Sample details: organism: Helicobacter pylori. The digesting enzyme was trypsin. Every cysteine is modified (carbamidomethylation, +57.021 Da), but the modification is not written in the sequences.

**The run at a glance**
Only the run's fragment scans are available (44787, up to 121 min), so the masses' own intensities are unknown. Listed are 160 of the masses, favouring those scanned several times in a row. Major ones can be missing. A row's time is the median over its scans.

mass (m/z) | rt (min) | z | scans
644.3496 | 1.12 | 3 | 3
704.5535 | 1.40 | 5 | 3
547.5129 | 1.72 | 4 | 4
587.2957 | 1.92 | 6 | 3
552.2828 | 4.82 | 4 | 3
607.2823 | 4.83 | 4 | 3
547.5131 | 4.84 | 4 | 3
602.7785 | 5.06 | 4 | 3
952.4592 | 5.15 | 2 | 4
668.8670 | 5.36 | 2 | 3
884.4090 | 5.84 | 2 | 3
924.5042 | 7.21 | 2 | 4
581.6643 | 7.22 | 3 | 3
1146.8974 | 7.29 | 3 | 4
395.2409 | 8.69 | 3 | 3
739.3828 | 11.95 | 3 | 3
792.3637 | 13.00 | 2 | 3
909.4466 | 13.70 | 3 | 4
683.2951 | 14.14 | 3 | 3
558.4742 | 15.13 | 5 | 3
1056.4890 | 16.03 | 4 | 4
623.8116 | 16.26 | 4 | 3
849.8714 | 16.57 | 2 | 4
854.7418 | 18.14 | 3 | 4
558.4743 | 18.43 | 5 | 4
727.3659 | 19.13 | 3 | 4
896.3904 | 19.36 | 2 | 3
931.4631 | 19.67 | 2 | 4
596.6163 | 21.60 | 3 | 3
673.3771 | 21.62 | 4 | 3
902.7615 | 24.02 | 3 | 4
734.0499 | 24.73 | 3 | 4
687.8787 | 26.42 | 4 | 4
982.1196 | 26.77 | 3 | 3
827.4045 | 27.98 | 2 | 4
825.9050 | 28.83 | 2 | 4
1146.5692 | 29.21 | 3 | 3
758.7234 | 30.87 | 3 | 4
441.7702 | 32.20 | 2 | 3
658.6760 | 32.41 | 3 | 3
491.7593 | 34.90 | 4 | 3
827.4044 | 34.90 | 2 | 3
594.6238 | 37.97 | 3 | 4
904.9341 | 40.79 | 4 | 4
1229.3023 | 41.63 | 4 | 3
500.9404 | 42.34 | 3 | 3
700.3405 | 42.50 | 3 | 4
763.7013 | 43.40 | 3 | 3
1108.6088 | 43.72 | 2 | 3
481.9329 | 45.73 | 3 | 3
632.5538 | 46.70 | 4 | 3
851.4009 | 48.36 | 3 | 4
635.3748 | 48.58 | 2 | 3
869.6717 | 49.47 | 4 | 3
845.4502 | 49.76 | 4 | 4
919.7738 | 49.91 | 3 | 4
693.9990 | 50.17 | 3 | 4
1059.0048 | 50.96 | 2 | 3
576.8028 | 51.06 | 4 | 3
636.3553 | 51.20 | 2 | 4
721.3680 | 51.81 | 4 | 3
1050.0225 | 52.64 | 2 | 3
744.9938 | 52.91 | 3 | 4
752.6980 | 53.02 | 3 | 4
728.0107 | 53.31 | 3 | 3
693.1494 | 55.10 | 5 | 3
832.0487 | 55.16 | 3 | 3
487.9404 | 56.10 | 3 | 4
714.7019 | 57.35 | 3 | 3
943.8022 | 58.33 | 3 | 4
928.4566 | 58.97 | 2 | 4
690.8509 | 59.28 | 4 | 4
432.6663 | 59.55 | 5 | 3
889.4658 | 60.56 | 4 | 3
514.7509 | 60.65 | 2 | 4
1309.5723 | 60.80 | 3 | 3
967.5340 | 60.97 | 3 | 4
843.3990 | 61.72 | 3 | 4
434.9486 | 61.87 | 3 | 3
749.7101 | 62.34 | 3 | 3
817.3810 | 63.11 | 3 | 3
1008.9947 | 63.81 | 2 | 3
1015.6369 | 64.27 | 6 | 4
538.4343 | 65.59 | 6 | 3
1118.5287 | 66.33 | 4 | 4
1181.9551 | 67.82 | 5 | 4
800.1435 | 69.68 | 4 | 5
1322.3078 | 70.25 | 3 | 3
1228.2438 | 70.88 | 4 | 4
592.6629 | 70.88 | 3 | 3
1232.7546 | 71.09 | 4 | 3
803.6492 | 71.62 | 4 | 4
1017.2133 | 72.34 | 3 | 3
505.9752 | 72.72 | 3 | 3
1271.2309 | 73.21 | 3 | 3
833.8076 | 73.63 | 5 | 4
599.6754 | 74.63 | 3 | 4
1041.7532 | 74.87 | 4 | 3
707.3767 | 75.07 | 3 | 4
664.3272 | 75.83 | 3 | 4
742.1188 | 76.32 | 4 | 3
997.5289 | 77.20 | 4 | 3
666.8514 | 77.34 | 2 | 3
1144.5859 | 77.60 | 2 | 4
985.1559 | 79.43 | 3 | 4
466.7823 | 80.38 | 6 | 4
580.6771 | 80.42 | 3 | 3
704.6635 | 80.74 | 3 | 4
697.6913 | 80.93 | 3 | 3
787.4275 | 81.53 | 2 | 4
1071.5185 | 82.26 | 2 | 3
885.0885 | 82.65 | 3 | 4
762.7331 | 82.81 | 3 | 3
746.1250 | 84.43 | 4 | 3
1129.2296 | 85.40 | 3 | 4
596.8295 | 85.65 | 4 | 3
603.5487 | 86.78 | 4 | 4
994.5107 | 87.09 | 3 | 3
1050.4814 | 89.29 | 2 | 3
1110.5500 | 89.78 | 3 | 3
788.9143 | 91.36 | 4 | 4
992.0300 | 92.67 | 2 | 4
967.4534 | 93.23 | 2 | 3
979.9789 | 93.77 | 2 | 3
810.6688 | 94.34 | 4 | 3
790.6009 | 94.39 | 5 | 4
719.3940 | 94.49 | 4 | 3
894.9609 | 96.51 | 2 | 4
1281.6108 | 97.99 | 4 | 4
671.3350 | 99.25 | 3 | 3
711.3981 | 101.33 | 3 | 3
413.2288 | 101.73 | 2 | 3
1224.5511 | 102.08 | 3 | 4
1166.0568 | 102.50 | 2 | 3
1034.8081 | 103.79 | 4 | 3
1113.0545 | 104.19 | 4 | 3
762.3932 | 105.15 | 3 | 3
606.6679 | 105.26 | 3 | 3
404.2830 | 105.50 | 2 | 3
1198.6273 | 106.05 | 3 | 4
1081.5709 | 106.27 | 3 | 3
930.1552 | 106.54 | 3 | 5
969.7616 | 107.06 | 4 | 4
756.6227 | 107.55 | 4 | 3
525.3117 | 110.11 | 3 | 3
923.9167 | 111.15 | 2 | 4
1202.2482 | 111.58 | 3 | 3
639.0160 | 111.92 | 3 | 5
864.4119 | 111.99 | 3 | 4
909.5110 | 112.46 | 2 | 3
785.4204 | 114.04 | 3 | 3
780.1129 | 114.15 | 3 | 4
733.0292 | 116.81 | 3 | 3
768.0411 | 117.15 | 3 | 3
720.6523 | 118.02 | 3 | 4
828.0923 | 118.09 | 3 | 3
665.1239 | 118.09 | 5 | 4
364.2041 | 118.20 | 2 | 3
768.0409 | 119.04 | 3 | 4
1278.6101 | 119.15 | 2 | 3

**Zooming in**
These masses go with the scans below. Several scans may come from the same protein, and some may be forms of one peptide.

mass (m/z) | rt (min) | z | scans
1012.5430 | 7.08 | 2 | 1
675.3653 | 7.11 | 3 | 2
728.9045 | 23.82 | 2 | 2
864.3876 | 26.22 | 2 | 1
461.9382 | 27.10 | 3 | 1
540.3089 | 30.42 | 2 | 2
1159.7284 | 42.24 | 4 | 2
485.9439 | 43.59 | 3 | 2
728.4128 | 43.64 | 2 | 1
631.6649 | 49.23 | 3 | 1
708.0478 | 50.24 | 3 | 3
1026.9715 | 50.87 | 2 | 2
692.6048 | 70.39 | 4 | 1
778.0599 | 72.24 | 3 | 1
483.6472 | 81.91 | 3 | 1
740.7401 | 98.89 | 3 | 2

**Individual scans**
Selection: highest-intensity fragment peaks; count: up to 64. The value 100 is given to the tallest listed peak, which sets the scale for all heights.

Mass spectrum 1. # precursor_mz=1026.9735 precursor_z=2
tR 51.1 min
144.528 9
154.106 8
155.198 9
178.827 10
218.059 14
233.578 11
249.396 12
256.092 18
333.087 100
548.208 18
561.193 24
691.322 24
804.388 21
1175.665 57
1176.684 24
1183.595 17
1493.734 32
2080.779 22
Peak labels:
- 691.322: y6
- 804.388: y7 +I
- 218.059: b2 +CG
- 333.087: b3 +D
- 561.193: b5 +ID
Top candidate: CGDIDPTVVEYIAQCANK
Chance of being right: 0.90
Protein: Acetate kinase (ackA, Q9ZKU5)

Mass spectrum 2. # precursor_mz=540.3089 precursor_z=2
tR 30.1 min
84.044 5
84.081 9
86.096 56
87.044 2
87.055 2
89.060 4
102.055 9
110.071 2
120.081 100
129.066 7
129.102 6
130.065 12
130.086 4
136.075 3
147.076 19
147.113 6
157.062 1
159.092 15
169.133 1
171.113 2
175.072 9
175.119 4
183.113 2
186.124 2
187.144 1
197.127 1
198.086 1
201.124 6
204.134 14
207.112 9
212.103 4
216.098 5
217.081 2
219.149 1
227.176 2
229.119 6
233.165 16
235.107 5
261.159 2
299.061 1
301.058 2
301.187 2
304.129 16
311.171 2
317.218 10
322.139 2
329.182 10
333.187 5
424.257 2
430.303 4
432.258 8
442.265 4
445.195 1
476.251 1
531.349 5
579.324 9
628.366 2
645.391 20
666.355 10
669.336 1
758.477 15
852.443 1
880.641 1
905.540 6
Peak labels:
- 147.113: y1 +K
- 204.134: y2 +G
- 317.218: y3 +L
- 430.303: y4 +L
- 531.349: y5 +T
- 645.391: y6 +N
- 758.477: y7 +I
- 905.540: y8 +F
- 175.072: b2 +SS
- 322.139: b3 +F
- 129.102: y1-H2O
- 130.086: y1-NH3
- 186.124: y2-H2O
- 628.366: y6-NH3
- 157.062: b2-H2O
- 304.129: b3-H2O
- 147.076: a2
- 171.113: internal LG
- 198.086: internal NT-H2O
- 207.112: internal SF-CO
- 216.098: internal NT
- 227.176: internal LL
- 233.165: internal FI-CO
- 235.107: internal SF
- 261.159: internal FI
- 311.171: internal INT-H2O
- 329.182: internal INT
- 442.265: internal INTL
- 476.251: internal FINT
- 84.081: Imm-K-NH3
- 86.096: Imm-L/I
- 87.055: Imm-N
- 120.081: Imm-F
Top candidate: SSFINTLLGK
Chance of being right: 0.99
Protein: Probable GTP-binding protein EngB (engB, O26087)

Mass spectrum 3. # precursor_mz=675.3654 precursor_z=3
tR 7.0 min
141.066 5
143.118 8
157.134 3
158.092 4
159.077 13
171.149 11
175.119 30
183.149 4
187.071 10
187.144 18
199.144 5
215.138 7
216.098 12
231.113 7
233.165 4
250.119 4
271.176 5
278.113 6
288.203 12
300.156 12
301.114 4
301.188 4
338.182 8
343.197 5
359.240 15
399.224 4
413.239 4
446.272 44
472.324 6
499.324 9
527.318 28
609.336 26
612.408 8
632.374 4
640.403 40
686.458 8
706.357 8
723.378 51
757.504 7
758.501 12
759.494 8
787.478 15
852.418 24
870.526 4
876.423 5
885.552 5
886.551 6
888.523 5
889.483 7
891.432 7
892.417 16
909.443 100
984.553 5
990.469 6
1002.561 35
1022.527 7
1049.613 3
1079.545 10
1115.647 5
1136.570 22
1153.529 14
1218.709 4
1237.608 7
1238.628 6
Peak labels:
- 175.119: y1 +R
- 288.203: y2 +L
- 359.240: y3 +A
- 446.272: y4 +S
- 609.336: y5 +Y
- 723.378: y6 +N
- 852.418: y7 +E
- 909.443: y8 +G
- 1022.527: y9 +L
- 1079.545: y10 +G
- 1136.570: y11 +G
- 1237.608: y12 +T
- 343.197: b3 +KVD
- 527.318: b5 +AI
- 640.403: b6 +I
- 787.478: b7 +F
- 888.523: b8 +T
- 1002.561: b10 +GG
- 1115.647: b11 +L
- 158.092: y1-NH3
- 271.176: y2-NH3
- 706.357: y6-NH3
- 891.432: y8-H2O
- 892.417: y8-NH3
- 984.553: b10-H2O
- 499.324: a5
- 612.408: a6
- 141.066: internal TG-H2O
- 159.077: internal TG
- 187.071: internal DA
- 216.098: internal TGG
- 250.119: internal NY-CO
- 278.113: internal NY
- 300.156: internal DAI
- 301.114: internal GEN
- 399.224: internal VDAI
- 413.239: internal DAII
- 1238.628: y12 13C
Top candidate: KVDAIIFTGGLGENYSALR
Chance of being right: 0.85
Competing matches: KVDAILFTGGLGENYSALR (0.15)
Protein: Acetate kinase (ackA, Q9ZKU5)

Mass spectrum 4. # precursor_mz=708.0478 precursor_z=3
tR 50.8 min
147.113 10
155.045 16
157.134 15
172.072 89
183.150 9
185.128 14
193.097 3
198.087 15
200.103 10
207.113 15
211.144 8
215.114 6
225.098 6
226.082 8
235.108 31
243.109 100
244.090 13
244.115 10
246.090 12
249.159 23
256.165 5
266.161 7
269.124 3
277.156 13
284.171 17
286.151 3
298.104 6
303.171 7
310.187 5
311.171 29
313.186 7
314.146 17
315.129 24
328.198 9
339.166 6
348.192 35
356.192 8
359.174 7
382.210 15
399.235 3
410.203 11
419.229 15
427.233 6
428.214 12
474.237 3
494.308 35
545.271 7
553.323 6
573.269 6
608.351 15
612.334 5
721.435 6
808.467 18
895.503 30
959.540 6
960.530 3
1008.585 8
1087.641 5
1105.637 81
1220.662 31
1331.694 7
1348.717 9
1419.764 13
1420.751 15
Peak labels:
- 147.113: y1 +K
- 284.171: y2 +H
- 494.308: y4 +PL
- 608.351: y5 +N
- 721.435: y6 +L
- 808.467: y7 +S
- 895.503: y8 +S
- 1008.585: y9 +L
- 1105.637: y10 +P
- 553.323: y10^2
- 1220.662: y11 +D
- 1348.717: y12 +Q
- 1419.764: y13 +A
- 172.072: b2 +GN
- 243.109: b3 +A
- 356.192: b4 +I
- 427.233: b5 +A
- 266.161: y2-H2O
- 1331.694: y12-NH3
- 155.045: b2-NH3
- 225.098: b3-H2O
- 226.082: b3-NH3
- 339.166: b4-NH3
- 410.203: b5-NH3
- 573.269: b6-NH3
- 215.114: a3
- 328.198: a4
- 399.235: a5
- 157.134: internal AI-CO
- 183.150: internal PL-CO
- 185.128: internal AI
- 200.103: internal AQ
- 207.113: internal AY-CO
- 211.144: internal PL
- 235.108: internal AY
- 244.090: internal QD
- 249.159: internal YI-CO
- 256.165: internal AIA
- 277.156: internal YI
- 313.186: internal IAQ
- 315.129: internal AQD
- 348.192: internal IAY
- 419.229: internal AIAY
- 428.214: internal IAQD
- 612.334: internal PLSSLN
- 244.115: b3 13C
- 1420.751: y13 13C
Top candidate: GNAIAYIAQDPLSSLNPLHK
Chance of being right: 0.99
Protein: ABC transporter ATP-binding protein (HG562_01510, A0AAE7PI68)

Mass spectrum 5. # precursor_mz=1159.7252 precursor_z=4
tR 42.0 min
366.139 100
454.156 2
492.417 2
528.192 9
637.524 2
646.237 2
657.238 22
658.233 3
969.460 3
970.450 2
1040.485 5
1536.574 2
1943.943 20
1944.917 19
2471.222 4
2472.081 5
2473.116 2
Peak labels: no ion series assigned
Top candidate: unidentified

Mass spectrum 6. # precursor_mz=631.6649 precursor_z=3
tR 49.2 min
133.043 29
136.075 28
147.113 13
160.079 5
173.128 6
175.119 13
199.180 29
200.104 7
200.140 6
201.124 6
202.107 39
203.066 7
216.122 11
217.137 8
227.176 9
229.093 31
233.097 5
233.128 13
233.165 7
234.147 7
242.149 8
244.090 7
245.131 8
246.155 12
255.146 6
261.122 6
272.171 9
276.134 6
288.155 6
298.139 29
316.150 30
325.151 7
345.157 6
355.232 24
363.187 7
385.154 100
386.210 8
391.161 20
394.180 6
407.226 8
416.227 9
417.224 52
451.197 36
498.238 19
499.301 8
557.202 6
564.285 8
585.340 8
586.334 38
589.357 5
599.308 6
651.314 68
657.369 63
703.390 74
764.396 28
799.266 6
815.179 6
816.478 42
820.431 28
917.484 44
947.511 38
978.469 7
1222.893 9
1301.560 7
Peak labels:
- 175.119: y1 +R
- 272.171: y2 +P
- 386.210: y3 +N
- 499.301: y4 +L
- 586.334: y5 +S
- 657.369: y6 +A
- 820.431: y7 +Y
- 917.484: y8 +P
- 227.176: b2 +IL
- 355.232: b3 +Q
- 585.340: b5 +MV
- 255.146: y2-NH3
- 199.180: a2
- 391.161: internal FQD
- 136.075: Imm-Y
Top candidate: ILQMVFQDPYASLNPR isolated at M+1
Chance of being right: 0.99
Protein: ABC transporter ATP-binding protein (HG562_01510, A0AAE7PI68)

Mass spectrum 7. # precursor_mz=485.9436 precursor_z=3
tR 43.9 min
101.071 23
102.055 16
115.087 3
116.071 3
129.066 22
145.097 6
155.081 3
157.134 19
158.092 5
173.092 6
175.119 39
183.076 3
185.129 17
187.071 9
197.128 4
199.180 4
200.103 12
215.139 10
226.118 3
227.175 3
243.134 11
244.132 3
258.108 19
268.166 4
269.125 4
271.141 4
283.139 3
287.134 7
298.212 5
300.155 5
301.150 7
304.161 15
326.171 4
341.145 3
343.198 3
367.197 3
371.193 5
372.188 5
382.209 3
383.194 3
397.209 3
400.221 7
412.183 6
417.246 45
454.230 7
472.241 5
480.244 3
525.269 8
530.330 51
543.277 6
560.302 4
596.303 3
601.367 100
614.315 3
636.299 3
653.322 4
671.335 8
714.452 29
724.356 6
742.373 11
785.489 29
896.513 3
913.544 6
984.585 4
Peak labels:
- 175.119: y1 +R
- 304.161: y2 +E
- 417.246: y3 +L
- 530.330: y4 +L
- 601.367: y5 +A
- 714.452: y6 +L
- 785.489: y7 +A
- 913.544: y8 +Q
- 984.585: y9 +A
- 129.066: b2 +AG
- 258.108: b3 +E
- 371.193: b4 +L
- 472.241: b5 +T
- 543.277: b6 +A
- 671.335: b7 +Q
- 742.373: b8 +A
- 158.092: y1-NH3
- 287.134: y2-NH3
- 400.221: y3-NH3
- 896.513: y8-NH3
- 454.230: b5-H2O
- 525.269: b6-H2O
- 653.322: b7-H2O
- 724.356: b8-H2O
- 101.071: a2
- 343.198: a4
- 145.097: internal TA-CO
- 155.081: internal TA-H2O
- 157.134: internal AL-CO
- 173.092: internal TA
- 185.129: internal AL
- 187.071: internal GE
- 197.128: internal LT-H2O
- 199.180: internal LL-CO
- 200.103: internal AQ
- 215.139: internal LT
- 227.175: internal LL
- 243.134: internal EL
- 271.141: internal AQA
- 283.139: internal TAQ-H2O
- 298.212: internal LAL
- 300.155: internal GEL
- 301.150: internal TAQ
- 372.188: internal TAQA
- 102.055: Imm-E
Top candidate: AGELTAQALALLER
Chance of being right: 0.99
Protein: Methionine aminopeptidase (map, P56102)

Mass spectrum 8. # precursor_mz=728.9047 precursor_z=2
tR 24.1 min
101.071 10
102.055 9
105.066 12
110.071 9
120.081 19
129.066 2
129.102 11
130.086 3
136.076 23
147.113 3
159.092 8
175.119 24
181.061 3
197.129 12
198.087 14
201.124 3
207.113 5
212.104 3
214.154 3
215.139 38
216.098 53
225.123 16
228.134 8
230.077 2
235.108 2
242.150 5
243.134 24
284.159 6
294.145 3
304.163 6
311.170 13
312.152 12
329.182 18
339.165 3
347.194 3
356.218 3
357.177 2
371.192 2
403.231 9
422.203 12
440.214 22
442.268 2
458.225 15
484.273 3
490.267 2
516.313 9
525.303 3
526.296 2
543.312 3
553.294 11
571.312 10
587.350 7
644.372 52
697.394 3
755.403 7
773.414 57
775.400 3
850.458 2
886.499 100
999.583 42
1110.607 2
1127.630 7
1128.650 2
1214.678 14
Peak labels:
- 175.119: y1 +R
- 304.163: y2 +E
- 403.231: y3 +V
- 516.313: y4 +I
- 587.350: y5 +A
- 644.372: y6 +G
- 773.414: y7 +E
- 886.499: y8 +L
- 999.583: y9 +I
- 1127.630: y10 +Q
- 1214.678: y11 +S
- 243.134: b2 +EL
- 458.225: b4 +SQ
- 571.312: b5 +I
- 755.403: y7-H2O
- 1110.607: y10-NH3
- 225.123: b2-H2O
- 312.152: b3-H2O
- 440.214: b4-H2O
- 553.294: b5-H2O
- 102.055: a1
- 215.139: a2
- 543.312: a5
- 129.066: internal GA
- 198.087: internal SQ-H2O
- 201.124: internal LS
- 214.154: internal QI-CO
- 216.098: internal SQ
- 242.150: internal QI
- 311.170: internal LSQ-H2O
- 329.182: internal LSQ
- 356.218: internal ILE
- 371.192: internal LEGA
- 442.268: internal LSQI
- 484.273: internal QILE
- 101.071: Imm-Q
- 1128.650: y10 13C
Top candidate: ELSQILEGAIVER
Chance of being right: 0.99
Protein: a variant or close relative of Methionine aminopeptidase (map, P56102)

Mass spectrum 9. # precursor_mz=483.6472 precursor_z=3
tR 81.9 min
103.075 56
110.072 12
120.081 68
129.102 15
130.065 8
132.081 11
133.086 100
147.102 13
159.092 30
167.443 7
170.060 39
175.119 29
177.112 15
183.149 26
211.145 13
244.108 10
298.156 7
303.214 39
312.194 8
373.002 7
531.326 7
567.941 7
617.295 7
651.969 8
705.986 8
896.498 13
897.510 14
Peak labels: no ion series assigned
Top candidate: no confident match

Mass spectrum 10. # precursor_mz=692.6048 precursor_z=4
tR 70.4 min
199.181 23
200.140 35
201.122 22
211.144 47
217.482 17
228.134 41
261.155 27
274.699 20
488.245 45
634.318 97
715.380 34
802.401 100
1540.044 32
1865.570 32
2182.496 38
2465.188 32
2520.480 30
Peak labels:
- 488.245: y4
- 715.380: y6 +LN
- 802.401: y7 +S
- 228.134: b2 +NL
- 200.140: a2
Top candidate: NLNCVLNAHFSLQNINISLNPSER
Chance of being right: 0.60
Protein: ABC transporter ATP-binding protein (HG562_01510, A0AAE7PI68), if the peptide is right

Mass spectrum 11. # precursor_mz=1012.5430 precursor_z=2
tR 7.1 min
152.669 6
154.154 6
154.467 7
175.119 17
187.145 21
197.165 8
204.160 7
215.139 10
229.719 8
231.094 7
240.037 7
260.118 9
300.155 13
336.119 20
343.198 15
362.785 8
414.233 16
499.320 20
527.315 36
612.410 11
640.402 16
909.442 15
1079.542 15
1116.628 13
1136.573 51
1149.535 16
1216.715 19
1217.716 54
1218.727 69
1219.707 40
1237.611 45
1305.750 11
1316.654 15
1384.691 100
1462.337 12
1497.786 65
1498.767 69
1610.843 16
Same neutral mass as scan 3, at another charge and at about the same time. Shared peaks include that scan's b3, b5, b6, y1, y8, y10, y11 and y12.
Peak labels:
- 175.119: y1 +R
- 909.442: y8
- 1079.542: y10 +GL
- 1136.573: y11 +G
- 1237.611: y12 +T
- 1384.691: y13 +F
- 1497.786: y14 +I
- 1610.843: y15 +I
- 343.198: b3 +KVD
- 414.233: b4 +A
- 527.315: b5 +I
- 640.402: b6 +I
- 499.320: a5
- 612.410: a6
- 300.155: internal DAI
- 1498.767: y14 13C
Top candidate: KVDAIIFTGGLGENYSALR
Chance of being right: 0.80
Competing matches: KVDAILFTGGLGENYSALR (0.15)
Protein: Acetate kinase (ackA, Q9ZKU5)

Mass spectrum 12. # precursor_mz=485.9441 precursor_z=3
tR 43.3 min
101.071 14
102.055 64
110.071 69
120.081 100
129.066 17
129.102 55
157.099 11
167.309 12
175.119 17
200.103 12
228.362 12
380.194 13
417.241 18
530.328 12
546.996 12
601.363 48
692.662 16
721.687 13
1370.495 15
The same precursor as scan 7. Shared peaks include that scan's b2, y1, y3, y4 and y5.
Peak labels:
- 175.119: y1 +R
- 417.241: y3 +LE
- 530.328: y4 +L
- 601.363: y5 +A
- 129.066: b2 +AG
- 101.071: a2
- 102.055: Imm-E
Top candidate: AGELTAQALALLER
Chance of being right: 0.90
Protein: Methionine aminopeptidase (map, P56102)

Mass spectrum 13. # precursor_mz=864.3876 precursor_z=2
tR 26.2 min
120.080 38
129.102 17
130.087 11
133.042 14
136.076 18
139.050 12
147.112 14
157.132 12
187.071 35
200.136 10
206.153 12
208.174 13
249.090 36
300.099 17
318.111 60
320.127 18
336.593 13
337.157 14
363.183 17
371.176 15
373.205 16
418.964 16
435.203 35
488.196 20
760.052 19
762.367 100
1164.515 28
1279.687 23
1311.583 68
Peak labels:
- 147.112: y1 +K
- 435.203: y3 +CQ
- 762.367: y6 +PMV
- 1164.515: y9 +CLE
- 1311.583: y10 +F
- 187.071: b2 +EG
- 318.111: b3 +M
- 129.102: y1-H2O
- 130.087: y1-NH3
- 300.099: b3-H2O
- 488.196: internal PMVC
- 120.080: Imm-F
- 133.042: Imm-C(cam)
Top candidate: EGMVFCLEPMVCQK
Chance of being right: 0.99
Protein: Methionine aminopeptidase (map, P56102)

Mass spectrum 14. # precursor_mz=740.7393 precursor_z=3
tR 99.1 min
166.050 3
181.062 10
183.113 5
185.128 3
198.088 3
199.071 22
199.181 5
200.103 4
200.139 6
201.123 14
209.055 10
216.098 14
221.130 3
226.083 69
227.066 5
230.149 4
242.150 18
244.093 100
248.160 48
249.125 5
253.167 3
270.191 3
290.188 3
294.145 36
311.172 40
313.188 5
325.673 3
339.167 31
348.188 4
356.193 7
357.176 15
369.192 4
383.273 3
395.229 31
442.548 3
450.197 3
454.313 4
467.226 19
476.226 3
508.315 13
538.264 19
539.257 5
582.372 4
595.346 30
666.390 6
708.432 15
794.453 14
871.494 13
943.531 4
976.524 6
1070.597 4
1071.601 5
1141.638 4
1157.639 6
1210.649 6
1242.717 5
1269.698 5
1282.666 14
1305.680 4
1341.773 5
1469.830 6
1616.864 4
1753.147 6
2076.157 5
Peak labels:
- 248.160: y2 +TK
- 395.229: y3 +F
- 508.315: y4 +L
- 595.346: y5 +S
- 708.432: y6 +L
- 871.494: y7 +Y
- 1070.597: y9 +QA
- 1282.666: y11 +PD
- 244.093: b2 +EN
- 357.176: b3 +I
- 230.149: y2-H2O
- 226.083: b2-H2O
- 227.066: b2-NH3
- 339.167: b3-H2O
- 467.226: b4-H2O
- 538.264: b5-H2O
- 216.098: a2
- 183.113: internal LS-H2O
- 185.128: internal AL
- 200.103: internal QA
- 201.123: internal LS
- 221.130: internal FT-CO
- 242.150: internal IQ
- 249.125: internal FT
- 270.191: internal LR
- 313.188: internal IQA
- 348.188: internal AYL
- 356.193: internal NIQ
- 369.192: internal RPD
- 383.273: internal LLR
- 454.313: internal ALLR
- 1071.601: y9 13C
Top candidate: ENIQALLRPDQAYLSLFTK
Chance of being right: 0.99
Protein: Probable GTP-binding protein EngB (engB, O26087)

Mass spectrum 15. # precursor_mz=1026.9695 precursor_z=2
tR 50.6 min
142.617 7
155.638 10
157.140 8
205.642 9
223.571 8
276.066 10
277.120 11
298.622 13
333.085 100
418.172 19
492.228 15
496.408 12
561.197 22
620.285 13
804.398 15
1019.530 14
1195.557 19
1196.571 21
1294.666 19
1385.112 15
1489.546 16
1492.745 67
Same precursor as scan 1. The peaks in common include scan 1's b3, b5 and y7.
Peak labels:
- 492.228: y4
- 620.285: y5 +Q
- 804.398: y7 +IA
- 1195.557: y10 +VEY
- 1294.666: y11 +V
- 1492.745: y13 +PT
- 333.085: b3 +CGD
- 561.197: b5 +ID
- 1196.571: y10 13C
Top candidate: CGDIDPTVVEYIAQCANK
Chance of being right: 0.90
Protein: Acetate kinase (ackA, Q9ZKU5)

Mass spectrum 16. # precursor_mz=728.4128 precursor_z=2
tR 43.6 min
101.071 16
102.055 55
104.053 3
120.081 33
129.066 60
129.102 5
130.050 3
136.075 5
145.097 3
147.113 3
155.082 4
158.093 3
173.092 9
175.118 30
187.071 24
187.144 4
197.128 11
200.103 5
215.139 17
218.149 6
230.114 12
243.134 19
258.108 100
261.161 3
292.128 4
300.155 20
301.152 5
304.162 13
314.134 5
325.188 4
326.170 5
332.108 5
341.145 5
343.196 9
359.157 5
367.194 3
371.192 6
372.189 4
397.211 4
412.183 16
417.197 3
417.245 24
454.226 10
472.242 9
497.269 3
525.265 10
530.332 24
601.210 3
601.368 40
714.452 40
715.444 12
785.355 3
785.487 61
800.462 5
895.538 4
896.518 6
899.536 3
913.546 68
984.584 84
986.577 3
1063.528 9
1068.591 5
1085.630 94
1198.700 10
Same neutral mass as scan 12, in a different charge state and at about the same time. Recurring here: scan 12's b2, y1, y3, y4 and y5.
Peak labels:
- 175.118: y1 +R
- 304.162: y2 +E
- 417.245: y3 +L
- 530.332: y4 +L
- 601.368: y5 +A
- 714.452: y6 +L
- 785.487: y7 +A
- 913.546: y8 +Q
- 984.584: y9 +A
- 1085.630: y10 +T
- 129.066: b2 +AG
- 258.108: b3 +E
- 371.192: b4 +L
- 472.242: b5 +T
- 158.093: y1-NH3
- 895.538: y8-H2O
- 896.518: y8-NH3
- 454.226: b5-H2O
- 525.265: b6-H2O
- 101.071: a2
- 230.114: a3
- 343.196: a4
- 145.097: internal TA-CO
- 155.082: internal TA-H2O
- 173.092: internal TA
- 187.071: internal GE
- 187.144: internal LT-CO
- 197.128: internal LT-H2O
- 200.103: internal AQ
- 215.139: internal LT
- 243.134: internal EL
- 300.155: internal GEL
- 301.152: internal TAQ
- 372.189: internal TAQA
- 102.055: Imm-E
- 715.444: y6 13C
Top candidate: AGELTAQALALLER
Chance of being right: 0.99
Protein: Methionine aminopeptidase (map, P56102)

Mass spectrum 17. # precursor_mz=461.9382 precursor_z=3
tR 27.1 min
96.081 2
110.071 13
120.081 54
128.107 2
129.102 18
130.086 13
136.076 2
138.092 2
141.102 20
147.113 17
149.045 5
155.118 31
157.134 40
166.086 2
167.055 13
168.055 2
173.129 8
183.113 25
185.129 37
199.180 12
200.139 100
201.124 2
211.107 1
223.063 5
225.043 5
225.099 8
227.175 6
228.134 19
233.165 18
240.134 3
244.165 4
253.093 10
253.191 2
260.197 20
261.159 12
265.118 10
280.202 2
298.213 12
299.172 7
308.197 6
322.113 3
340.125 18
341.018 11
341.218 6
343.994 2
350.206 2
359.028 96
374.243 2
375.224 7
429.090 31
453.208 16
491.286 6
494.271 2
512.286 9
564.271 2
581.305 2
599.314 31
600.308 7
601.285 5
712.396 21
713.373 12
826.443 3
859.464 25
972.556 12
Peak labels:
- 147.113: y1 +K
- 260.197: y2 +L
- 375.224: y3 +D
- 512.286: y4 +H
- 599.314: y5 +S
- 712.396: y6 +I
- 859.464: y7 +F
- 972.556: y8 +L
- 228.134: b2 +NI
- 299.172: b3 +A
- 129.102: y1-H2O
- 130.086: y1-NH3
- 494.271: y4-H2O
- 581.305: y5-H2O
- 211.107: b2-NH3
- 200.139: a2
- 298.213: internal IAL
- 322.113: internal SHD-H2O
- 340.125: internal SHD
- 374.243: internal LLF
- 453.208: internal ISHD
- 110.071: Imm-H
- 120.081: Imm-F
- 600.308: y5 13C
Top candidate: NIALLFISHDLK
Chance of being right: 0.99
Protein: ABC transporter ATP-binding protein (HG562_01510, A0AAE7PI68)

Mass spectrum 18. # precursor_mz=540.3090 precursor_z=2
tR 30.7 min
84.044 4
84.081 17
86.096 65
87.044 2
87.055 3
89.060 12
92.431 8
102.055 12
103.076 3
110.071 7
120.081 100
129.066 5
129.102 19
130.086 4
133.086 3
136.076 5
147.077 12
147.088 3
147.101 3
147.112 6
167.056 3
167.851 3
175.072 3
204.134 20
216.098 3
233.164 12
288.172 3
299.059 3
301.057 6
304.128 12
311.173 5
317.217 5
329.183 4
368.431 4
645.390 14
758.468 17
The same precursor as scan 2. The peaks in common include that scan's b2, y1, y2, y3, y6 and y7.
Peak labels:
- 147.112: y1 +K
- 204.134: y2 +G
- 317.217: y3 +L
- 645.390: y6 +NTL
- 758.468: y7 +I
- 175.072: b2 +SS
- 129.102: y1-H2O
- 130.086: y1-NH3
- 304.128: b3-H2O
- 147.077: a2
- 216.098: internal NT
- 311.173: internal INT-H2O
- 329.183: internal INT
- 84.081: Imm-K-NH3
- 86.096: Imm-L/I
- 87.055: Imm-N
- 120.081: Imm-F
Top candidate: SSFINTLLGK
Chance of being right: 0.99
Protein: Probable GTP-binding protein EngB (engB, O26087)

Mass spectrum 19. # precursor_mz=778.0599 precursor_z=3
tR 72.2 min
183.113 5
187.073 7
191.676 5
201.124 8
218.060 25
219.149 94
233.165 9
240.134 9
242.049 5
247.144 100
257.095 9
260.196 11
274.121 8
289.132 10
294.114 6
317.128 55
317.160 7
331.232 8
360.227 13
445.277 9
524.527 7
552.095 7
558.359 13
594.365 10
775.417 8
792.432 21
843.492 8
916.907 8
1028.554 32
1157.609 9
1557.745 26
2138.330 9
Peak labels:
- 260.196: y2 +LK
- 331.232: y3 +A
- 445.277: y4 +N
- 558.359: y5 +I
- 1028.554: y9
- 1557.745: y14
- 247.144: b2 +VF
- 360.227: b3 +L
- 775.417: b7
- 219.149: a2
- 187.073: internal EG
- 218.060: internal CG
- 274.121: internal LC
- 317.128: internal CGV
Top candidate: VFLCGVVGDDLEGEHFINALK
Chance of being right: 0.45
Competing matches: VFLCGVVGDDLEGEHFLNALK (0.45)
Protein: a variant or close relative of Bifunctional protein HldE (hldE, O25529)

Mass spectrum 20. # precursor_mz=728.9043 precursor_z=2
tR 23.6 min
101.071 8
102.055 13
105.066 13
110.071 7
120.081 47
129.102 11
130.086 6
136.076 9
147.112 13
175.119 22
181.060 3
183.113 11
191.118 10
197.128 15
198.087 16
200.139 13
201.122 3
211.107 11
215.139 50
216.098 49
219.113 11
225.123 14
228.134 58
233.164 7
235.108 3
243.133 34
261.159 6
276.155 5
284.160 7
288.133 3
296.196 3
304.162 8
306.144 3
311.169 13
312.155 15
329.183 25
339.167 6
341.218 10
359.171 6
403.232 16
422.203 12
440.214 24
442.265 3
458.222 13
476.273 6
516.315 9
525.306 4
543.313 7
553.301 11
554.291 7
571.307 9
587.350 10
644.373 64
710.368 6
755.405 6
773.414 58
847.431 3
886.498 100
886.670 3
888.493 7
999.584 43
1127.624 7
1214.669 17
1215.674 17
The same precursor as scan 8. The peaks in common include scan 8's y3, y4, y5, y6, y7, y8, y9 and y11.
Peak labels:
- 175.119: y1 +R
- 304.162: y2 +E
- 403.232: y3 +V
- 516.315: y4 +I
- 587.350: y5 +A
- 644.373: y6 +G
- 773.414: y7 +E
- 886.498: y8 +L
- 999.584: y9 +I
- 1214.669: y11 +SQ
- 243.133: b2 +EL
- 458.222: b4 +SQ
- 571.307: b5 +I
- 755.405: y7-H2O
- 225.123: b2-H2O
- 312.155: b3-H2O
- 440.214: b4-H2O
- 553.301: b5-H2O
- 102.055: a1
- 215.139: a2
- 543.313: a5
- 183.113: internal LS-H2O
- 198.087: internal SQ-H2O
- 201.122: internal LS
- 216.098: internal SQ
- 311.169: internal LSQ-H2O
- 329.183: internal LSQ
- 341.218: internal GAIV
- 442.265: internal LSQI
- 101.071: Imm-Q
- 1215.674: y11 13C
Top candidate: ELSQILEGAIVER
Chance of being right: 0.99
Protein: a variant or close relative of Methionine aminopeptidase (map, P56102)

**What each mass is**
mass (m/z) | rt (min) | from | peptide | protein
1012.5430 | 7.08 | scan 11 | KVDAIIFTGGLGENYSALR (I or L uncertain) | ackA
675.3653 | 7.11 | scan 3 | KVDAIIFTGGLGENYSALR | ackA
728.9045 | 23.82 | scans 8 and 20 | ELSQILEGAIVER | a variant or close relative of map
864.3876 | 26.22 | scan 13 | EGMVFCLEPMVCQK | map
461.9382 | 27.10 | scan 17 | NIALLFISHDLK | ABC transporter ATP-binding protein (A0AAE7PI68)
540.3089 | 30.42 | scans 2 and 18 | SSFINTLLGK | engB
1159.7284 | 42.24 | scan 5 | unknown | -
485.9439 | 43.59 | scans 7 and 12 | AGELTAQALALLER | map
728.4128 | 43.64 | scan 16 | AGELTAQALALLER | map
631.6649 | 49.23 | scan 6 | ILQMVFQDPYASLNPR isolated at M+1 | ABC transporter ATP-binding protein (A0AAE7PI68)
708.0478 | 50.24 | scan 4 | GNAIAYIAQDPLSSLNPLHK | ABC transporter ATP-binding protein (A0AAE7PI68)
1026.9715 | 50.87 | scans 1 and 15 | CGDIDPTVVEYIAQCANK | ackA
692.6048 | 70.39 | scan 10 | NLNCVLNAHFSLQNINISLNPSER (uncertain) | ABC transporter ATP-binding protein (A0AAE7PI68), if the peptide is right
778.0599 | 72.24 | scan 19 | VFLCGVVGDDLEGEHFINALK (I or L uncertain) | a variant or close relative of hldE
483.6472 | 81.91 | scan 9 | unknown | -
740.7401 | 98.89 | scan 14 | ENIQALLRPDQAYLSLFTK | engB

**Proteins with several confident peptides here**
- Scans 1, 3, 11 and 15: 2 peptides of Acetate kinase (ackA, Q9ZKU5). These scans cover residues 243-260 and 322-340 of its 403 residues.
- Scans 2, 14 and 18: 2 peptides of Probable GTP-binding protein EngB (engB, O26087). These scans cover residues 38-47 and 137-155 of its 208 residues.
- Scans 4, 6 and 17: 3 peptides of ABC transporter ATP-binding protein (HG562_01510, A0AAE7PI68). These scans cover residues 81-100, 196-207 and 349-364 of its 516 residues. Scan 10 may belong here too.
- Scans 7, 8, 12, 13, 16 and 20: 3 peptides of Methionine aminopeptidase (map, P56102) or of its close relatives.